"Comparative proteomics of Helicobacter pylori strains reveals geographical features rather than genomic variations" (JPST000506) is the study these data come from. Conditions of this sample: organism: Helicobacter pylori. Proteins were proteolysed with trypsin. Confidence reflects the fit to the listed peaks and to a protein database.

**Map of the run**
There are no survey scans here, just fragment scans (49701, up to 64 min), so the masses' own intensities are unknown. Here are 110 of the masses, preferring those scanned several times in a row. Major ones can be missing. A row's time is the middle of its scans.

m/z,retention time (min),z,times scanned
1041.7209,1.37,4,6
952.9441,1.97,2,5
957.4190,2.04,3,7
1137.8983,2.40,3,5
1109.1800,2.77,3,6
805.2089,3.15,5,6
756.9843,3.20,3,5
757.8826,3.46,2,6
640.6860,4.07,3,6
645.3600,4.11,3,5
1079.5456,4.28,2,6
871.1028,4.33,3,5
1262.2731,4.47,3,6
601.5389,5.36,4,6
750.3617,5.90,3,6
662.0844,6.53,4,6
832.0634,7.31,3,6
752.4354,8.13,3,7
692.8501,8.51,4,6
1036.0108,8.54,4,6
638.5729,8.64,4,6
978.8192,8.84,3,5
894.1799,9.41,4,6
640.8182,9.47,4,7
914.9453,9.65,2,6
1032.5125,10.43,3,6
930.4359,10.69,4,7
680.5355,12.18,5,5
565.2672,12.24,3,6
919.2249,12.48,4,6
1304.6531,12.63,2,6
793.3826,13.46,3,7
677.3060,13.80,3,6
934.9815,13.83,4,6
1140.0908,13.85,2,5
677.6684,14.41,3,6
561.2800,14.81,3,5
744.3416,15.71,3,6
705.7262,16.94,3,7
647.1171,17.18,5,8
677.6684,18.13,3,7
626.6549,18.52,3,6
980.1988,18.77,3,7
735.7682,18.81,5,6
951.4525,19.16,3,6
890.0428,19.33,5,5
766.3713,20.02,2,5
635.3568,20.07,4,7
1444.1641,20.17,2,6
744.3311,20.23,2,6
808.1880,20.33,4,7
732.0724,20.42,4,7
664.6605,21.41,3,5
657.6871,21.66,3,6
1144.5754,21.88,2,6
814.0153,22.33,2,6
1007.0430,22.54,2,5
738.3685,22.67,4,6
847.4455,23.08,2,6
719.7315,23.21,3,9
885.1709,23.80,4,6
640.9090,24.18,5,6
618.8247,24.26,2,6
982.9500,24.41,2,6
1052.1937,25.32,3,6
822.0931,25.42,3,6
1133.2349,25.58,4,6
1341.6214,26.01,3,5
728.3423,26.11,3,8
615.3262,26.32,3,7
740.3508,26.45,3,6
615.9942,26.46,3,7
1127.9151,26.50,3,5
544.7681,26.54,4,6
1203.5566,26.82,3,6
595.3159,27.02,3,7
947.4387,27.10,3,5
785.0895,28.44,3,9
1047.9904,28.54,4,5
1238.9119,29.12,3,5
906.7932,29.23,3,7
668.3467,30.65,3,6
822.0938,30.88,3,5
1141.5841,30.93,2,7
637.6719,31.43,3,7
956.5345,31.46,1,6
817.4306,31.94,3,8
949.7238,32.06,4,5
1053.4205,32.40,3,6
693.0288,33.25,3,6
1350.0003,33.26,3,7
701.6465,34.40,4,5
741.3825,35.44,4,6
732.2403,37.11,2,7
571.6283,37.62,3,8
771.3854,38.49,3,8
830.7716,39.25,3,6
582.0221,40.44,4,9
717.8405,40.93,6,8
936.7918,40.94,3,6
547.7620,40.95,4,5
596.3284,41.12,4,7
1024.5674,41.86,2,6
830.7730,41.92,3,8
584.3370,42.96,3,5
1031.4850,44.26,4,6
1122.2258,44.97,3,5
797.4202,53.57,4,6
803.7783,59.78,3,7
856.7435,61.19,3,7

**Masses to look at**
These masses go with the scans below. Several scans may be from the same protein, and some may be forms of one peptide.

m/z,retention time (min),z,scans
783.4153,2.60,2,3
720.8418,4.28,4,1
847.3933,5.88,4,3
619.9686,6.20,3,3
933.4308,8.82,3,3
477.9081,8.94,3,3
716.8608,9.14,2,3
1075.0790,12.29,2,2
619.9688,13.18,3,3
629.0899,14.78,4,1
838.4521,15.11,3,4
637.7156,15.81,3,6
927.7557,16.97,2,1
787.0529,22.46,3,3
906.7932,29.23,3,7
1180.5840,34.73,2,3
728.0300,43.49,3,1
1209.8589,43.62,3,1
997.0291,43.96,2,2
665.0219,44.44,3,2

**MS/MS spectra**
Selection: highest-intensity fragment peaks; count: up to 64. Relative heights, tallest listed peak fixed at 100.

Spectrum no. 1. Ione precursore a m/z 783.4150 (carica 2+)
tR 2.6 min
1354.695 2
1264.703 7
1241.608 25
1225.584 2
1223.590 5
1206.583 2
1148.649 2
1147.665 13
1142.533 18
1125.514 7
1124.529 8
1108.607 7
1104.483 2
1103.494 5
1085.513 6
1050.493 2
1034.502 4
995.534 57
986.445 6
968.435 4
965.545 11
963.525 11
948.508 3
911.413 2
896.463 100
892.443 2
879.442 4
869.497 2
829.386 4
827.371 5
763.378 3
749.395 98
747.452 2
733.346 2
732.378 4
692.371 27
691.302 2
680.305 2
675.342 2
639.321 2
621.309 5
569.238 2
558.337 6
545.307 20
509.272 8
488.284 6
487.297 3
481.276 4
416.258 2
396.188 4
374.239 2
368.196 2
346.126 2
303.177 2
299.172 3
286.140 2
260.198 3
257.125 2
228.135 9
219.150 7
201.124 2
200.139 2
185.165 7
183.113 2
ID: DSVGVIVFGFGNNIK
Est. probability: 90%
From: ATP synthase subunit alpha (atpA, P55987)
Peak assignments: y2 = 260.198; y3 = 374.239; y4 = 488.284; y5 = 545.307; y6 = 692.371; y7 = 749.395; y8 = 896.463; y9 = 995.534; y10 = 1108.607; y12 = 1264.703; y6-NH3 = 675.342; y7-NH3 = 732.378; y8-NH3 = 879.442; internal NI-CO = 200.139; internal NI = 228.135

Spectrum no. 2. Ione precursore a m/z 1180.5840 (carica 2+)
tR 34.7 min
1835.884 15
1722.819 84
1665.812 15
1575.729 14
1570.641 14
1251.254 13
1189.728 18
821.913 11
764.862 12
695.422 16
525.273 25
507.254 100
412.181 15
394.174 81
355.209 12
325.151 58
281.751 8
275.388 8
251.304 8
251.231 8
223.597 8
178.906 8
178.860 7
ID: AN[Ammonia-loss]GVSLIFC[Carbamidomethyl]EEDAYLNILHAK
Est. probability: 35%
From: DUF5644 domain-containing protein (F7218_01720, A0A7K1NYY0), if the peptide is right
Peak assignments: y3 = 355.209; y6 = 695.422; y13 = 1575.729; y14 = 1722.819; y15 = 1835.884; b4 = 325.151; b5 = 412.181; b6 = 525.273; b5-H2O = 394.174; b6-H2O = 507.254

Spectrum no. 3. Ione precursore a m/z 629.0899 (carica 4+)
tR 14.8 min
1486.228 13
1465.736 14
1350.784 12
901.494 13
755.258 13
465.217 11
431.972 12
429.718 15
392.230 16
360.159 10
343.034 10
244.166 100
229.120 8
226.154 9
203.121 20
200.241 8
ID: MVEFSIYADIPHLLTPIITDPK
Est. probability: 60%
From: DNA translocase FtsK (ftsK, O25722), if the peptide is right
Peak assignments: y2 = 244.166; y7 2+ = 392.230; b3 = 360.159; y2-H2O = 226.154; a2 = 203.121; internal VE = 229.120

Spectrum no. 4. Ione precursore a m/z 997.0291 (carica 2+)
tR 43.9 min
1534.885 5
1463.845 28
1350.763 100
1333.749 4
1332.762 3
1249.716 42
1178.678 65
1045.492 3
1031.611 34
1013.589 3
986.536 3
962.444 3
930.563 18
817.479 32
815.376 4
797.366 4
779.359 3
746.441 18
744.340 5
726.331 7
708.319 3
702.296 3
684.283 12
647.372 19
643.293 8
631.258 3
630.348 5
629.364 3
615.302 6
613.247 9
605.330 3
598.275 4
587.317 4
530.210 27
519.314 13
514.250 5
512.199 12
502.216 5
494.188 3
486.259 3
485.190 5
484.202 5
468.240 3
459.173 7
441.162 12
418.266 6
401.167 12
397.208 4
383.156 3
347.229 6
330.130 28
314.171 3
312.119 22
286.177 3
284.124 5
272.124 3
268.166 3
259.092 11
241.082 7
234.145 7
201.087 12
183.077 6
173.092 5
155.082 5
ID: none found

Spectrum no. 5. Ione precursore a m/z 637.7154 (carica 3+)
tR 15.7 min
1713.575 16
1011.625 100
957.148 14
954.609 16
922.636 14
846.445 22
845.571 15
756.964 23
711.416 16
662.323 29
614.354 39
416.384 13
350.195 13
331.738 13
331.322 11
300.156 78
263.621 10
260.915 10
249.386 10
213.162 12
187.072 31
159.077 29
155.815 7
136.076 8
ID: DALVAFALVGVLKPVVGDK
Est. probability: 90%
From: a variant or close relative of D-3-phosphoglycerate dehydrogenase (B0X64_05685, A0A2A6UXH4)
Peak assignments: y6 = 614.354; y9 = 954.609; y10 = 1011.625; y15 2+ = 756.964; b2 = 187.072; b3 = 300.156; a2 = 159.077; internal LV = 213.162

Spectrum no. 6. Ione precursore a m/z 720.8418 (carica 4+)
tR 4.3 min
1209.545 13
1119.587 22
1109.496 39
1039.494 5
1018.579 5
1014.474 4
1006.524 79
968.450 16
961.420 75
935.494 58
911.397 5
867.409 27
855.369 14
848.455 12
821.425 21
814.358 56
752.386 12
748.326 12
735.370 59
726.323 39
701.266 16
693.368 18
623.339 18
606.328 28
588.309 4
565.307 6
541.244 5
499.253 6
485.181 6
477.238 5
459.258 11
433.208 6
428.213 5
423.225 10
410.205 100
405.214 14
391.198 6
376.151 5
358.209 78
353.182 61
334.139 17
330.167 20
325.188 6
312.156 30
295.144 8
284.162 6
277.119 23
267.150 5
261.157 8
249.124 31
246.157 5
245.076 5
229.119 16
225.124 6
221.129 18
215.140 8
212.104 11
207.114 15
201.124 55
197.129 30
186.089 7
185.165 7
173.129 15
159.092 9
ID: FEGVFFAIGAHPYDVESFDESLFEK
Est. probability: 90%
From: Deoxyribonuclease YcfH (ycfH, A0AAD1DDE2)
Peak assignments: y3 = 423.225; y5 = 623.339; y6 = 752.386; y7 = 867.409; y8 = 1014.474; b2 = 277.119; b3 = 334.139; b4 = 433.208; y3-H2O = 405.214; a2 = 249.124

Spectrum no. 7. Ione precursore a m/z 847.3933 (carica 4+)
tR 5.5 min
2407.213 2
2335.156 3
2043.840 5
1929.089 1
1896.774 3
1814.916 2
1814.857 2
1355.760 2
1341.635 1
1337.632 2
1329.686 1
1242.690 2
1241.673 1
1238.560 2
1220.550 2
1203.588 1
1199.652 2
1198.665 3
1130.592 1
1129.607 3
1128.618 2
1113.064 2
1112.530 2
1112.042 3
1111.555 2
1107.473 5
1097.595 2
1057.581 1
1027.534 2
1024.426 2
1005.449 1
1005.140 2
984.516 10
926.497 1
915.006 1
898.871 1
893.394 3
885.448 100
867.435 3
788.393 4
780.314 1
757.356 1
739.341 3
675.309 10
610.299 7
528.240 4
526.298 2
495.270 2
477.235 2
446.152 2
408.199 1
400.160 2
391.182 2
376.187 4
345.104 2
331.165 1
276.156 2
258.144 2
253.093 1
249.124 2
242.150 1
ID: DIFTNN[Deamidated]DC[Carbamidomethyl]AIGNVHPC[Carbamidomethyl]DIMTLVPIFHDEK
Est. probability: 35%
Other candidates: DIFTN[Deamidated]NDC[Carbamidomethyl]AIGNVHPC[Carbamidomethyl]DIMTLVPIFHDEK (30%); DIFTNNDC[Carbamidomethyl]AIGN[Deamidated]VHPC[Carbamidomethyl]DIMTLVPIFHDEK (25%)
From: Acetone carboxylase subunit alpha (F7209_03990, A0ABD6HIV7)
Peak assignments for the leading candidate: y2 = 276.156; y3 = 391.182; y4 = 528.240; y5 = 675.309; y6 = 788.393; y7 = 885.448; y8 = 984.516; y9 = 1097.595; y11 = 1329.686; y20 = 2335.156; b3 = 376.187; b4 = 477.235; y2-H2O = 258.144; y7-H2O = 867.435; internal AIG = 242.150; internal FT = 249.124; internal HD = 253.093; internal NN[Deamidated]D = 345.104; internal FHD = 400.160; internal GNVH = 408.199; internal TNN[Deamidated]D = 446.152; internal PIFH = 495.270; internal PIFHD = 610.299; internal PIFHDE = 739.341

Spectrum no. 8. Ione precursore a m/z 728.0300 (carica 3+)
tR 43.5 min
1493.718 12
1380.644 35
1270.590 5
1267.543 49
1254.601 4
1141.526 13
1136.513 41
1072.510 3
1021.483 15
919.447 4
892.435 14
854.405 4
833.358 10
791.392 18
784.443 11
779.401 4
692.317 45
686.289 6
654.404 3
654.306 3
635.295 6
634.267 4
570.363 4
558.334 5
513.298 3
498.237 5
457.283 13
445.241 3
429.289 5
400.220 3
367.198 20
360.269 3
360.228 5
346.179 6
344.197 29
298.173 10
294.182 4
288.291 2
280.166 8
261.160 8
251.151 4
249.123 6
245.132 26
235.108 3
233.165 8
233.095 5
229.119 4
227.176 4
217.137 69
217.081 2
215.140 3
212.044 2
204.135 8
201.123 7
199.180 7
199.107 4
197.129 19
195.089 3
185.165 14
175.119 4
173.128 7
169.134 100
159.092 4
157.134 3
ID: LMTPVFLLMDETVGHMYGK
Est. probability: 99%
From: 2-oxoglutarate synthase subunit alpha (HGK51_02895, A0ABD7CBN9)
Peak assignments: y2 = 204.135; y3 = 367.198; y4 = 498.237; y5 = 635.295; y6 = 692.317; y7 = 791.392; y8 = 892.435; y9 = 1021.483; y10 = 1136.513; y11 = 1267.543; y11 2+ = 634.267; y12 = 1380.644; y13 = 1493.718; b2 = 245.132; b3 = 346.179; b7-H2O = 784.443; a2 = 217.137; internal PV-CO = 169.134; internal TV-CO = 173.128; internal GH = 195.089; internal PV = 197.129; internal TP = 199.107; internal LL-CO = 199.180; internal TV = 201.123; internal LL = 227.176; internal MT = 233.095; internal FL-CO = 233.165; internal FL = 261.160; internal PVF = 344.197; internal VFL = 360.228; internal TPVF = 445.241; internal PVFL = 457.283; internal PVFLL = 570.363

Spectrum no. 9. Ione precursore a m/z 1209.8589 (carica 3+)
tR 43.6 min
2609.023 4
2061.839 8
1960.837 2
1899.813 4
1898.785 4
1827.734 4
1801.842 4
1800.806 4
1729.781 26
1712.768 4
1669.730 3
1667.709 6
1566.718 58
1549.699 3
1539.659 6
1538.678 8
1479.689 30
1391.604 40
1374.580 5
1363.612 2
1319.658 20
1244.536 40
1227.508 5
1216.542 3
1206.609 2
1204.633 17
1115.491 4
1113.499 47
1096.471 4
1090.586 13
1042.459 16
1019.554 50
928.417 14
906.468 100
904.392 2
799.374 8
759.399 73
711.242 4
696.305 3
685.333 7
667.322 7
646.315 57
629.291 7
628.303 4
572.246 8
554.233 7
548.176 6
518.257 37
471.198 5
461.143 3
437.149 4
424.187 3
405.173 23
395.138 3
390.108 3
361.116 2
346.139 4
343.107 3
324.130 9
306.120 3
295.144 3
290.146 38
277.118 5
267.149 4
ID: DAHFTLNENAMFFEC[Carbamidomethyl]AYSC[Carbamidomethyl]DNALFLQLDDR
Est. probability: 99%
From: a variant or close relative of Aminopeptidase P family protein (HG562_02295, A0AAE7P767)
Peak assignments: y2 = 290.146; y3 = 405.173; y4 = 518.257; y5 = 646.315; y6 = 759.399; y7 = 906.468; y8 = 1019.554; y9 = 1090.586; y10 = 1204.633; y11 = 1319.658; y12 = 1479.689; y13 = 1566.718; y14 = 1729.781; y15 = 1800.806; y16 = 1960.837; b3 = 324.130; b4 = 471.198; b5 = 572.246; b6 = 685.333; b7 = 799.374; b8 = 928.417; b9 = 1042.459; b10 = 1113.499; b11 = 1244.536; b12 = 1391.604; b12 2+ = 696.305; b13 = 1538.678; b14 = 1667.709; b15 = 1827.734; b16 = 1898.785; b17 = 2061.839; b22 = 2609.023; y5-H2O = 628.303; y5-NH3 = 629.291; y13-NH3 = 1549.699; y14-NH3 = 1712.768; b3-H2O = 306.120; b5-H2O = 554.233; b6-H2O = 667.322; b10-NH3 = 1096.471; b11-NH3 = 1227.508; b12-NH3 = 1374.580; a11 = 1216.542; a12 = 1363.612; internal FF-CO = 267.149; internal FE = 277.118; internal FF = 295.144; internal EC[Carbamidomethyl]A-H2O = 343.107; internal EC[Carbamidomethyl]A = 361.116; internal C[Carbamidomethyl]DN = 390.108; internal C[Carbamidomethyl]AY = 395.138; internal FFE = 424.187; internal FEC[Carbamidomethyl] = 437.149; internal C[Carbamidomethyl]DNA = 461.143

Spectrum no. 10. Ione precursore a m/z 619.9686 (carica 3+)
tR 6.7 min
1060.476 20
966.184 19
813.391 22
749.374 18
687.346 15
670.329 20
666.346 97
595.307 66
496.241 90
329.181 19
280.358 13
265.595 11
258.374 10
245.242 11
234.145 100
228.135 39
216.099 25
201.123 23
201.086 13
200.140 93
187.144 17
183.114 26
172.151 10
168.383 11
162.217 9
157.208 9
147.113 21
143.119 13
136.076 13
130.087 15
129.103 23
ID: NLTNLMLNMM[Oxidation]AVFDSK
Est. probability: 85%
Other candidates: NLTNLMLNM[Oxidation]MAVFDSK (15%)
From: Outer membrane beta-barrel protein (HGK51_07025, A0ABD7CEH1)
Peak assignments for the leading candidate: y1 = 147.113; y2 = 234.145; y4 = 496.241; y5 = 595.307; y6 = 666.346; y7 = 813.391; b2 = 228.135; b3 = 329.181; b6 = 687.346; y1-H2O = 129.103; y1-NH3 = 130.087; b6-NH3 = 670.329; a2 = 200.140; internal TN = 216.099

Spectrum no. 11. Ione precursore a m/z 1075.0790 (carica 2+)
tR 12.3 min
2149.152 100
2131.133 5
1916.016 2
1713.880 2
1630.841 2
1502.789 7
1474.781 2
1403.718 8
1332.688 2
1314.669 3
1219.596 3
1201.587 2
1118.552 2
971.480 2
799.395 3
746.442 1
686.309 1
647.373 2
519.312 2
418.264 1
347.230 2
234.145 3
ID: no reliable match

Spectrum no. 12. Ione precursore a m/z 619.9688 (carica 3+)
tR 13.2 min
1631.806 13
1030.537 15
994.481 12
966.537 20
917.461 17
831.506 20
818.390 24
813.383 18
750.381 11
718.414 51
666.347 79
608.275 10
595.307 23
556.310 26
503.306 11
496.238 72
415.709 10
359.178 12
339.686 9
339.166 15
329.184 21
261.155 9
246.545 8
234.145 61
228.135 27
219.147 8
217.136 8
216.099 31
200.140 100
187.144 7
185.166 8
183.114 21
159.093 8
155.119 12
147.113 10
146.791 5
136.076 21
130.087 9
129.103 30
The same precursor as scan 10, but 6 min later. Recurring here: that scan's b2, b3, y1, y2, y4, y5, y6 and y7.
ID: NLTNLMLNMM[Oxidation]AVFDSK
Est. probability: 95%
From: Outer membrane beta-barrel protein (HGK51_07025, A0ABD7CEH1)
Peak assignments: y1 = 147.113; y2 = 234.145; y4 = 496.238; y5 = 595.307; y6 = 666.347; y7 = 813.383; b2 = 228.135; b3 = 329.184; b5 = 556.310; y1-H2O = 129.103; y1-NH3 = 130.087; a2 = 200.140; internal TN = 216.099; internal NLM = 359.178

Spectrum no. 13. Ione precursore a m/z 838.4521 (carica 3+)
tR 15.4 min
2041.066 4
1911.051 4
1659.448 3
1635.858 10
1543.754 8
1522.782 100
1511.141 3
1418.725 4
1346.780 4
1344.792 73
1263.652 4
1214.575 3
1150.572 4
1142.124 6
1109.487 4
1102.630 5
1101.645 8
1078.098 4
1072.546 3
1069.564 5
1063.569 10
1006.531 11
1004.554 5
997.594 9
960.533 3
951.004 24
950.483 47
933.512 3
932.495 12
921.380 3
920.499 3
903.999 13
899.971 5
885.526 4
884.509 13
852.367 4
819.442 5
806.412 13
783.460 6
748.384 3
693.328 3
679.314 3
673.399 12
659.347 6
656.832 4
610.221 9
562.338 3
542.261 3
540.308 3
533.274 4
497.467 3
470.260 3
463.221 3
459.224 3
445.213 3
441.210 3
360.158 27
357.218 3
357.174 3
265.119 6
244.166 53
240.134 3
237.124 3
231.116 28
ID: MVEFSIYADIPHLLTPIITDPK
Est. probability: 90%
From: DNA translocase FtsK (ftsK, O25722)
Peak assignments: y2 = 244.166; y7 = 783.460; y8 = 884.509; y9 = 997.594; y12 = 1344.792; y16 2+ = 903.999; y20 2+ = 1142.124; b2 = 231.116; b3 = 360.158; b12-H2O 2+ = 693.328; b14-H2O 2+ = 806.412; internal VEFS = 463.221; internal PHLLT = 562.338

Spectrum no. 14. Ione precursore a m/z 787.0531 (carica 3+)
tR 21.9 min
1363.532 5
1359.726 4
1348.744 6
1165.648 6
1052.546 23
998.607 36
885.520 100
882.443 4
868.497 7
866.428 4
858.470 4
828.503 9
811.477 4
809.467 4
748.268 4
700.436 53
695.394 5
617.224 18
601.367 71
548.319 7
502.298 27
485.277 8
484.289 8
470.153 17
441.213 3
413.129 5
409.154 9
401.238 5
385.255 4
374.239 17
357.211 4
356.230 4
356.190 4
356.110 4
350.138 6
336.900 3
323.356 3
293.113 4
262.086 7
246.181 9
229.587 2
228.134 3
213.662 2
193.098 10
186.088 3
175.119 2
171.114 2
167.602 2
ID: unassigned

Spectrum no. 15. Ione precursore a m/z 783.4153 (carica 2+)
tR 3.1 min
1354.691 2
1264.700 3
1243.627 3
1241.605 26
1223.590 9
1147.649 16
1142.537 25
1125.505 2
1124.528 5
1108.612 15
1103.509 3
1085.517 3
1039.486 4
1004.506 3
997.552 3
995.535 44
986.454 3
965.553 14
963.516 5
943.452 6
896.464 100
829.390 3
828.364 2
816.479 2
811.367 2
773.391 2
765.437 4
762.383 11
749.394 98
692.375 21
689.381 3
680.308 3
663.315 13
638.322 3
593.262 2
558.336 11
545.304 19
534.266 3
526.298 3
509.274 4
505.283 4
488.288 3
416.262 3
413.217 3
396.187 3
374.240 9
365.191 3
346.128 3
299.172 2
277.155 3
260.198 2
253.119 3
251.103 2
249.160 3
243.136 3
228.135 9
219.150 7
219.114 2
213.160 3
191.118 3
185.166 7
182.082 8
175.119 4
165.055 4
Same precursor as scan 1. The peaks in common include scan 1's y4, y5, y6, y7, y8, y9, y10 and y12.
ID: DSVGVIVFGFGNNIK
Est. probability: 90%
From: ATP synthase subunit alpha (atpA, P55987)
Peak assignments: y2 = 260.198; y3 = 374.240; y4 = 488.288; y5 = 545.304; y6 = 692.375; y7 = 749.394; y8 = 896.464; y9 = 995.535; y10 = 1108.612; y12 = 1264.700; internal VI-CO = 185.166; internal VI = 213.160; internal NI = 228.135

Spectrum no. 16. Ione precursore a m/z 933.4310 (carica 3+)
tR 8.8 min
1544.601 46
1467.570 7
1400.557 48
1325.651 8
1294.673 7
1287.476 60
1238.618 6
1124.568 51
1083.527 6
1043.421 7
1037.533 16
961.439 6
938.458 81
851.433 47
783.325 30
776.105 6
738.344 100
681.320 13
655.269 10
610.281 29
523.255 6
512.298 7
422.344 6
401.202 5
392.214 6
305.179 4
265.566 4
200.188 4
ID: C[Carbamidomethyl]GGHFIQMEDEISGISVSLGASMSGTK
Est. probability: 90%
From: 2-oxoglutarate synthase subunit alpha (HGK51_02895, A0ABD7CBN9)
Peak assignments: y3 = 305.179; y4 = 392.214; y5 = 523.255; y6 = 610.281; y7 = 681.320; y8 = 738.344; y9 = 851.433; y10 = 938.458; y11 = 1037.533; y12 = 1124.568; y14 = 1294.673; b7-NH3 = 783.325; b9-NH3 = 1043.421; b11-NH3 = 1287.476; b12-NH3 = 1400.557; b14-NH3 = 1544.601

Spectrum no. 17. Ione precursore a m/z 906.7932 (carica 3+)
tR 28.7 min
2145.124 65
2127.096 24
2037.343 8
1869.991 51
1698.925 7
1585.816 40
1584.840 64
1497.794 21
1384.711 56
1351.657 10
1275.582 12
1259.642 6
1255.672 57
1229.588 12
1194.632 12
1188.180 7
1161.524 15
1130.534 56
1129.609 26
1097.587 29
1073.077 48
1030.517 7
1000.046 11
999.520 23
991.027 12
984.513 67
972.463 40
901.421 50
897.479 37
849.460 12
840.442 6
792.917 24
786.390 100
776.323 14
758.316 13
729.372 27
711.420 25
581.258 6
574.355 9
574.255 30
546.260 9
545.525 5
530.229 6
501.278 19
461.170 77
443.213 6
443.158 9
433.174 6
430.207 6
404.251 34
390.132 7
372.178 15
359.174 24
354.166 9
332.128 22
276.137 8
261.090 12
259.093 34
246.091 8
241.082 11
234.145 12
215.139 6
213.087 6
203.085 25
ID: AMEEIFQAAIN[Deamidated]LEGTLSGEHGIGLSK selected as M+2
Est. probability: 40%
Other candidates: AMEEIFQAAINLEGTLSGEHGIGLSK selected as M+3 (30%); AMEEIFQ[Deamidated]AAINLEGTLSGEHGIGLSK selected as M+2 (15%)
From: a variant or close relative of Glycolate oxidase subunit GlcD (glcD, A0ABD7CBK1)
Peak assignments for the leading candidate: y2 = 234.145; y4 = 404.251; y6 = 574.355; y7 = 711.420; y9 = 897.479; y10 = 984.513; y11 = 1097.587; y13 = 1255.672; y14 = 1384.711; y15 = 1497.794; b2 = 203.085; b3 = 332.128; b4 = 461.170; b5 = 574.255; b4-H2O = 443.158; a4 = 433.174; a5 = 546.260; internal EEI-H2O = 354.166; internal EEI = 372.178; internal MEE = 390.132

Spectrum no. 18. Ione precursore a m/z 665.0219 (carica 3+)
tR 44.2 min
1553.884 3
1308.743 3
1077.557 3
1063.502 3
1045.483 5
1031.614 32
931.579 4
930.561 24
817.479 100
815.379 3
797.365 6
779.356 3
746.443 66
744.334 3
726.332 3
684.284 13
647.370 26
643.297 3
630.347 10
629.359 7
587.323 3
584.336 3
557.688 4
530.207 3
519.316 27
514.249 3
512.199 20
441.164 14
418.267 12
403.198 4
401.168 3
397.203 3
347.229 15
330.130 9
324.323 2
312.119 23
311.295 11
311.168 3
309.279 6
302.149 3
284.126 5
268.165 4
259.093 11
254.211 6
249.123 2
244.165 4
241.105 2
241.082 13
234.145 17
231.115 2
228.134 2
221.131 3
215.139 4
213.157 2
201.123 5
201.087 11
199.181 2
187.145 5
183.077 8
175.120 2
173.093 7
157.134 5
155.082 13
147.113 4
ID: no peptide assigned

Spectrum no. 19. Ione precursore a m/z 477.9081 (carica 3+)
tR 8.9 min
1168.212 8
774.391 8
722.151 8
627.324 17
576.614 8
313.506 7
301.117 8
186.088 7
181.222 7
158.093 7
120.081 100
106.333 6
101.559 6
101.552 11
ID: NADIMLFSAFFR
Est. probability: 90%
From: Oxidoreductase (AA973_04290, A0A1A9HB94)
Peak assignments: y5 = 627.324; y6 = 774.391; b2 = 186.088; b3 = 301.117; a2 = 158.093; F immonium = 120.081

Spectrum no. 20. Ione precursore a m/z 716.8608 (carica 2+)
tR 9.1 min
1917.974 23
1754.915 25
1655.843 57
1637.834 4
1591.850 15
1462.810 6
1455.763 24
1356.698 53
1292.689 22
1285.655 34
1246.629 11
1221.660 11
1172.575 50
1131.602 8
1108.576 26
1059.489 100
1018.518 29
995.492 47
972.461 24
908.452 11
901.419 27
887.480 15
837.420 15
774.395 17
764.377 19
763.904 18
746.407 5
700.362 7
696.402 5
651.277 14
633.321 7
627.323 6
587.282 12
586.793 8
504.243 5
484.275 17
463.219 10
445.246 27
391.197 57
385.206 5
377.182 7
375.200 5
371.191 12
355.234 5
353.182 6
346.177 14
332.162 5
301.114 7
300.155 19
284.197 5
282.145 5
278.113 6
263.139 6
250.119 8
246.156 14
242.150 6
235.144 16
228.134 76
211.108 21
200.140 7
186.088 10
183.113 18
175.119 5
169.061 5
ID: NADIMLFSAFFR selected as M+1
Est. probability: 90%
From: Oxidoreductase (AA973_04290, A0A1A9HB94)
Peak assignments: y1 = 175.119; y5 = 627.323; y6 = 774.395; y7 = 887.480; y8 = 1018.518; y9 = 1131.602; y10 = 1246.629; b2 = 186.088; b3 = 301.114; b2-NH3 = 169.061

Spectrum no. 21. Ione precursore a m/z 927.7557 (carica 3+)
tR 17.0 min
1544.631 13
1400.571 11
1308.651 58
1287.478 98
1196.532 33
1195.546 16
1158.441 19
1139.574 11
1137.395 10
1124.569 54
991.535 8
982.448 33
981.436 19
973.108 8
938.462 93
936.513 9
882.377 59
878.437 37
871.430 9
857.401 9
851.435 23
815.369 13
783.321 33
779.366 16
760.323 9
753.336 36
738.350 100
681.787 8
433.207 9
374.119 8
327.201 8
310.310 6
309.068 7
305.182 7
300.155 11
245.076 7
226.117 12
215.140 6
ID: C[Carbamidomethyl]GGHFIQ[Ammonia-loss]MEDEISGISVSLGASMSGTK
Est. probability: 35%
From: 2-oxoglutarate synthase subunit alpha (HGK51_02895, A0ABD7CBN9), if the peptide is right
Peak assignments: y3 = 305.182; y8 = 738.350; y9 = 851.435; y10 = 938.462; y12 = 1124.569; b7 = 783.321; b10 = 1158.441; b11 = 1287.478; b12 = 1400.571; b14 = 1544.631; b23 2+ = 1195.546; internal ED = 245.076; internal EDE = 374.119

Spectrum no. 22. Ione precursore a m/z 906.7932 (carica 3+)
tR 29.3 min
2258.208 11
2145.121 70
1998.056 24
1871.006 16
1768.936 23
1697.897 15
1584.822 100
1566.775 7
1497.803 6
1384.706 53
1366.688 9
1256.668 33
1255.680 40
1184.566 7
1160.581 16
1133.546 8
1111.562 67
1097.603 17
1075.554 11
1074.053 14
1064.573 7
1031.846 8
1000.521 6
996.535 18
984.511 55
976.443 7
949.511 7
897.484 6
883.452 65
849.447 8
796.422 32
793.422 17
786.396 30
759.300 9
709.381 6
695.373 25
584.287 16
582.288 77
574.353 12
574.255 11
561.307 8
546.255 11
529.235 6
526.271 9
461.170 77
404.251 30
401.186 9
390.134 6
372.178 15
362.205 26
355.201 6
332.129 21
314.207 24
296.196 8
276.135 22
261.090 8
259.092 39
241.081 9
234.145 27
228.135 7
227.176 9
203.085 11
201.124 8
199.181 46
ID: AMEEIFQAAIN[Deamidated]LEGTLSGEHGIGLSK selected as M+2
Est. probability: 40%
Other candidates: AMEEIFQAAINLEGTLSGEHGIGLSK selected as M+3 (35%); AMEEIFQ[Deamidated]AAINLEGTLSGEHGIGLSK selected as M+2 (15%)
From: a variant or close relative of Glycolate oxidase subunit GlcD (glcD, A0ABD7CBK1)
Peak assignments for the leading candidate: y2 = 234.145; y4 = 404.251; y6 = 574.353; y9 = 897.484; y10 = 984.511; y11 = 1097.603; y13 = 1255.680; y14 = 1384.706; y15 = 1497.803; b2 = 203.085; b3 = 332.129; b4 = 461.170; b5 = 574.255; y14-H2O = 1366.688; internal GIG = 228.135; internal EEI = 372.178; internal MEE = 390.134

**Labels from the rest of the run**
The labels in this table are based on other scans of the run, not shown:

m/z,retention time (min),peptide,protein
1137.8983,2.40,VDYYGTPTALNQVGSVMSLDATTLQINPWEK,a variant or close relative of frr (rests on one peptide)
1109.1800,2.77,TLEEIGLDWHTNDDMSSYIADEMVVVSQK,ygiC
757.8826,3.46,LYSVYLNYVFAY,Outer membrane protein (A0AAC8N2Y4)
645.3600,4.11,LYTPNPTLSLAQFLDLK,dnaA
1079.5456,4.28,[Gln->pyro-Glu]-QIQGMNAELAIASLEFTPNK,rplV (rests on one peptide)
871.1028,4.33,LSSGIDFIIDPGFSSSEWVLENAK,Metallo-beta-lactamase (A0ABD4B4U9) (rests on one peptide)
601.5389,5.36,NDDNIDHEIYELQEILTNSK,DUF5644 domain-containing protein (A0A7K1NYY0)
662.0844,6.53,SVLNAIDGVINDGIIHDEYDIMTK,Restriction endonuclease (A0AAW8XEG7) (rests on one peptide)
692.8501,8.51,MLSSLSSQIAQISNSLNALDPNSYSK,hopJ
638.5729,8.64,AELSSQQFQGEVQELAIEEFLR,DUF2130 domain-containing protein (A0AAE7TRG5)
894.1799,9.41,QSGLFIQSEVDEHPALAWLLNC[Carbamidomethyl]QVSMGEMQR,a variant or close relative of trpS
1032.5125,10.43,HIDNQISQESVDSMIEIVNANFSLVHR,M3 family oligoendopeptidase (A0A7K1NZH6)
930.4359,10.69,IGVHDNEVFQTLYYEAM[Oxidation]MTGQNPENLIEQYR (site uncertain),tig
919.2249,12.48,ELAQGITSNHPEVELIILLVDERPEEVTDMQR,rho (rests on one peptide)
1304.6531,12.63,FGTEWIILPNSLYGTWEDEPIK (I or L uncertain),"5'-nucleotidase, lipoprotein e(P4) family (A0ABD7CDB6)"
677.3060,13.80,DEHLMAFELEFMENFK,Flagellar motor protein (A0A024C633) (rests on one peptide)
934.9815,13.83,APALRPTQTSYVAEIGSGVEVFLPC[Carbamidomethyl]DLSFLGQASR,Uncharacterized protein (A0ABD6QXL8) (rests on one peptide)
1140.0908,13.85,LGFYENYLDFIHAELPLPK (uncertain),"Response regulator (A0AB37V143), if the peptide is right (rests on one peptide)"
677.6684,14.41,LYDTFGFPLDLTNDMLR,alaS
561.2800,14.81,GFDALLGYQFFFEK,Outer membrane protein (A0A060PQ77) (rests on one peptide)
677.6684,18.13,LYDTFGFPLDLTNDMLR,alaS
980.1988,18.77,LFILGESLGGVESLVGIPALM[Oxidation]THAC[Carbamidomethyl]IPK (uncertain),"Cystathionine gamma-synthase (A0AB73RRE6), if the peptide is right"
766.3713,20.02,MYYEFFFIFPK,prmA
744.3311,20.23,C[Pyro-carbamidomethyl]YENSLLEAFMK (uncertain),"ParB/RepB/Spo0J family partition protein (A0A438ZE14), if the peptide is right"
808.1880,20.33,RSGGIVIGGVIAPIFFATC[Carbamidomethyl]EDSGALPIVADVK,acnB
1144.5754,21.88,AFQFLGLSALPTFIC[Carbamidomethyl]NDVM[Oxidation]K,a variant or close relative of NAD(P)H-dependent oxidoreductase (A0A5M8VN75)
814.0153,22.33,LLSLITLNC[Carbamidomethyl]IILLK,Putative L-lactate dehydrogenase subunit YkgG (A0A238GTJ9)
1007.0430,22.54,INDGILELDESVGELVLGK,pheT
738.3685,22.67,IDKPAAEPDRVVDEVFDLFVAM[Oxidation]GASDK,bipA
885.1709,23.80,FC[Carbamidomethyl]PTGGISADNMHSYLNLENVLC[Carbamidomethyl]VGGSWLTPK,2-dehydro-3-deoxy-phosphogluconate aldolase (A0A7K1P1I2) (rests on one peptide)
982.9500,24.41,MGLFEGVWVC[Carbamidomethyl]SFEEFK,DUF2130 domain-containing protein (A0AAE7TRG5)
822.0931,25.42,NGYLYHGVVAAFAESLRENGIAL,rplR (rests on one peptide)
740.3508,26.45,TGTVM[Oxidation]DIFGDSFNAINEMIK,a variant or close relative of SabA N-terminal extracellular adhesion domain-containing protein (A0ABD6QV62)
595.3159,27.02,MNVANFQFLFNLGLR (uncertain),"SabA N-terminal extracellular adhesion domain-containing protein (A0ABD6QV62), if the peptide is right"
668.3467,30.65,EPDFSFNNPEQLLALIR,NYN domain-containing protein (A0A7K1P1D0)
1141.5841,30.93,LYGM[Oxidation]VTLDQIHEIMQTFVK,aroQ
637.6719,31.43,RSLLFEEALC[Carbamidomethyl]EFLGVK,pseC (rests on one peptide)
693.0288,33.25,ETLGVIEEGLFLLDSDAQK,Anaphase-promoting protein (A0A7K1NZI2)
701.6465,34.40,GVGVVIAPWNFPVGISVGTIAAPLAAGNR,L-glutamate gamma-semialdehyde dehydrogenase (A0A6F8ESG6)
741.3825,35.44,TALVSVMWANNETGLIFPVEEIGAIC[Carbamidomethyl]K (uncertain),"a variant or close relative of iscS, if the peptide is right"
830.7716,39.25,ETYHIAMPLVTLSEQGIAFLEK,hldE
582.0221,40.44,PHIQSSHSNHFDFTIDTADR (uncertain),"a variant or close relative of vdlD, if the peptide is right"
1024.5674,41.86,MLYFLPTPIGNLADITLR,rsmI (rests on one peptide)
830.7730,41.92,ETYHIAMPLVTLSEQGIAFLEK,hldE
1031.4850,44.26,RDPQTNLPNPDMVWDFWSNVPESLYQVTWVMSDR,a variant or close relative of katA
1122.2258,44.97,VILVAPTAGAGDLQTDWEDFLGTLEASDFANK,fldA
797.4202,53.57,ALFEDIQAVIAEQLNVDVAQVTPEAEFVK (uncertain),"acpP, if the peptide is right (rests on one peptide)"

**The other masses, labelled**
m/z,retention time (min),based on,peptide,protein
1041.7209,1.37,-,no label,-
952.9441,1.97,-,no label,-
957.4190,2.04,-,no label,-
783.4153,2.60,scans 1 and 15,DSVGVIVFGFGNNIK,atpA
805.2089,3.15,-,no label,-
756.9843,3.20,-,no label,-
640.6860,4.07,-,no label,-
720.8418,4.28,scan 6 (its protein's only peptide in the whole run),FEGVFFAIGAHPYDVESFDESLFEK,ycfH (rests on one peptide)
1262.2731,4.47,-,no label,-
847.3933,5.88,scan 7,DIFTNN[Deamidated]DC[Carbamidomethyl]AIGNVHPC[Carbamidomethyl]DIMTLVPIFHDEK (site uncertain),Acetone carboxylase subunit alpha (A0ABD6HIV7)
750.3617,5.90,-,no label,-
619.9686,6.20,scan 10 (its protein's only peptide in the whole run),NLTNLMLNMM[Oxidation]AVFDSK (site uncertain),Outer membrane beta-barrel protein (A0ABD7CEH1) (rests on one peptide)
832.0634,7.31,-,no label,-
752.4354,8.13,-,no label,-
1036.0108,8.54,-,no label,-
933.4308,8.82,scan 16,C[Carbamidomethyl]GGHFIQMEDEISGISVSLGASMSGTK,2-oxoglutarate synthase subunit alpha (A0ABD7CBN9)
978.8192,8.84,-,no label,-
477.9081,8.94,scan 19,NADIMLFSAFFR,Oxidoreductase (A0A1A9HB94)
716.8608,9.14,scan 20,NADIMLFSAFFR selected as M+1,Oxidoreductase (A0A1A9HB94)
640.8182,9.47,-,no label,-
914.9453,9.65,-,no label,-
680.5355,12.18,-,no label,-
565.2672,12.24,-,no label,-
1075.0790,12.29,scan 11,no label,-
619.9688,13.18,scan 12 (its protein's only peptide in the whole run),NLTNLMLNMM[Oxidation]AVFDSK,Outer membrane beta-barrel protein (A0ABD7CEH1) (rests on one peptide)
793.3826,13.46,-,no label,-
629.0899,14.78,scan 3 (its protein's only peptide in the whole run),MVEFSIYADIPHLLTPIITDPK (uncertain),"ftsK, if the peptide is right (rests on one peptide)"
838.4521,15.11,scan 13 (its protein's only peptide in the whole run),MVEFSIYADIPHLLTPIITDPK,ftsK (rests on one peptide)
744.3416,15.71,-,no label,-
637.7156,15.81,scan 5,DALVAFALVGVLKPVVGDK,a variant or close relative of D-3-phosphoglycerate dehydrogenase (A0A2A6UXH4)
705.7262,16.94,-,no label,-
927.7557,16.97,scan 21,C[Carbamidomethyl]GGHFIQ[Ammonia-loss]MEDEISGISVSLGASMSGTK (only a guess),"2-oxoglutarate synthase subunit alpha (A0ABD7CBN9), if the peptide is right"
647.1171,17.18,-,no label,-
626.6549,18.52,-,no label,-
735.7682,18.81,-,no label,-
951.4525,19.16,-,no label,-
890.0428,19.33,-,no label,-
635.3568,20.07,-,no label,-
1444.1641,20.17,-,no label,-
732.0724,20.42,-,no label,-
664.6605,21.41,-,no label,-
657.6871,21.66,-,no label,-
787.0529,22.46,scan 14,no label,-
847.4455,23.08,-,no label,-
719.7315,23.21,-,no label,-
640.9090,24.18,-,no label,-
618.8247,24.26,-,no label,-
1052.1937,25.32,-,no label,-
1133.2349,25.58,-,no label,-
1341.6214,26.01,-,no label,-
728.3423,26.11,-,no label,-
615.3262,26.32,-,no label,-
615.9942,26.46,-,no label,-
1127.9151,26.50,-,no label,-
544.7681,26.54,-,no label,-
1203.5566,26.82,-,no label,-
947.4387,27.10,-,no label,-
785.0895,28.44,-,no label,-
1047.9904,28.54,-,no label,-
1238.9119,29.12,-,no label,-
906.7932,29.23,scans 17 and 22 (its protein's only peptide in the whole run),AMEEIFQAAIN[Deamidated]LEGTLSGEHGIGLSK selected as M+2 (uncertain),a variant or close relative of glcD (rests on one peptide)
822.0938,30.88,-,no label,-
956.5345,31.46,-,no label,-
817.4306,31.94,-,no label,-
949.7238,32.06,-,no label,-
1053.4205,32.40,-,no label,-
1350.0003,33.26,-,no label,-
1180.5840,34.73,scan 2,AN[Ammonia-loss]GVSLIFC[Carbamidomethyl]EEDAYLNILHAK (only a guess),"DUF5644 domain-containing protein (A0A7K1NYY0), if the peptide is right"
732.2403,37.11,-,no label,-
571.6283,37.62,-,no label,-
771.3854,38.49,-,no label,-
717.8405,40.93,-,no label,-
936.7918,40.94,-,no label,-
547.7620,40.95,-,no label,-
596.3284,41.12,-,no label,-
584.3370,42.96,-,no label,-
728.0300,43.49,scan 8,LMTPVFLLMDETVGHMYGK,2-oxoglutarate synthase subunit alpha (A0ABD7CBN9)
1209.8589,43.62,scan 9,DAHFTLNENAMFFEC[Carbamidomethyl]AYSC[Carbamidomethyl]DNALFLQLDDR,a variant or close relative of Aminopeptidase P family protein (A0AAE7P767)
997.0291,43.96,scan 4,no label,-
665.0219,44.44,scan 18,no label,-
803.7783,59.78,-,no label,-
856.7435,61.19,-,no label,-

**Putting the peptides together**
- Scans 8 and 16: 2 peptides of 2-oxoglutarate synthase subunit alpha (HGK51_02895, A0ABD7CBN9). These scans cover residues 46-72 and 160-178 of its 375 residues. Scan 21 may belong here too.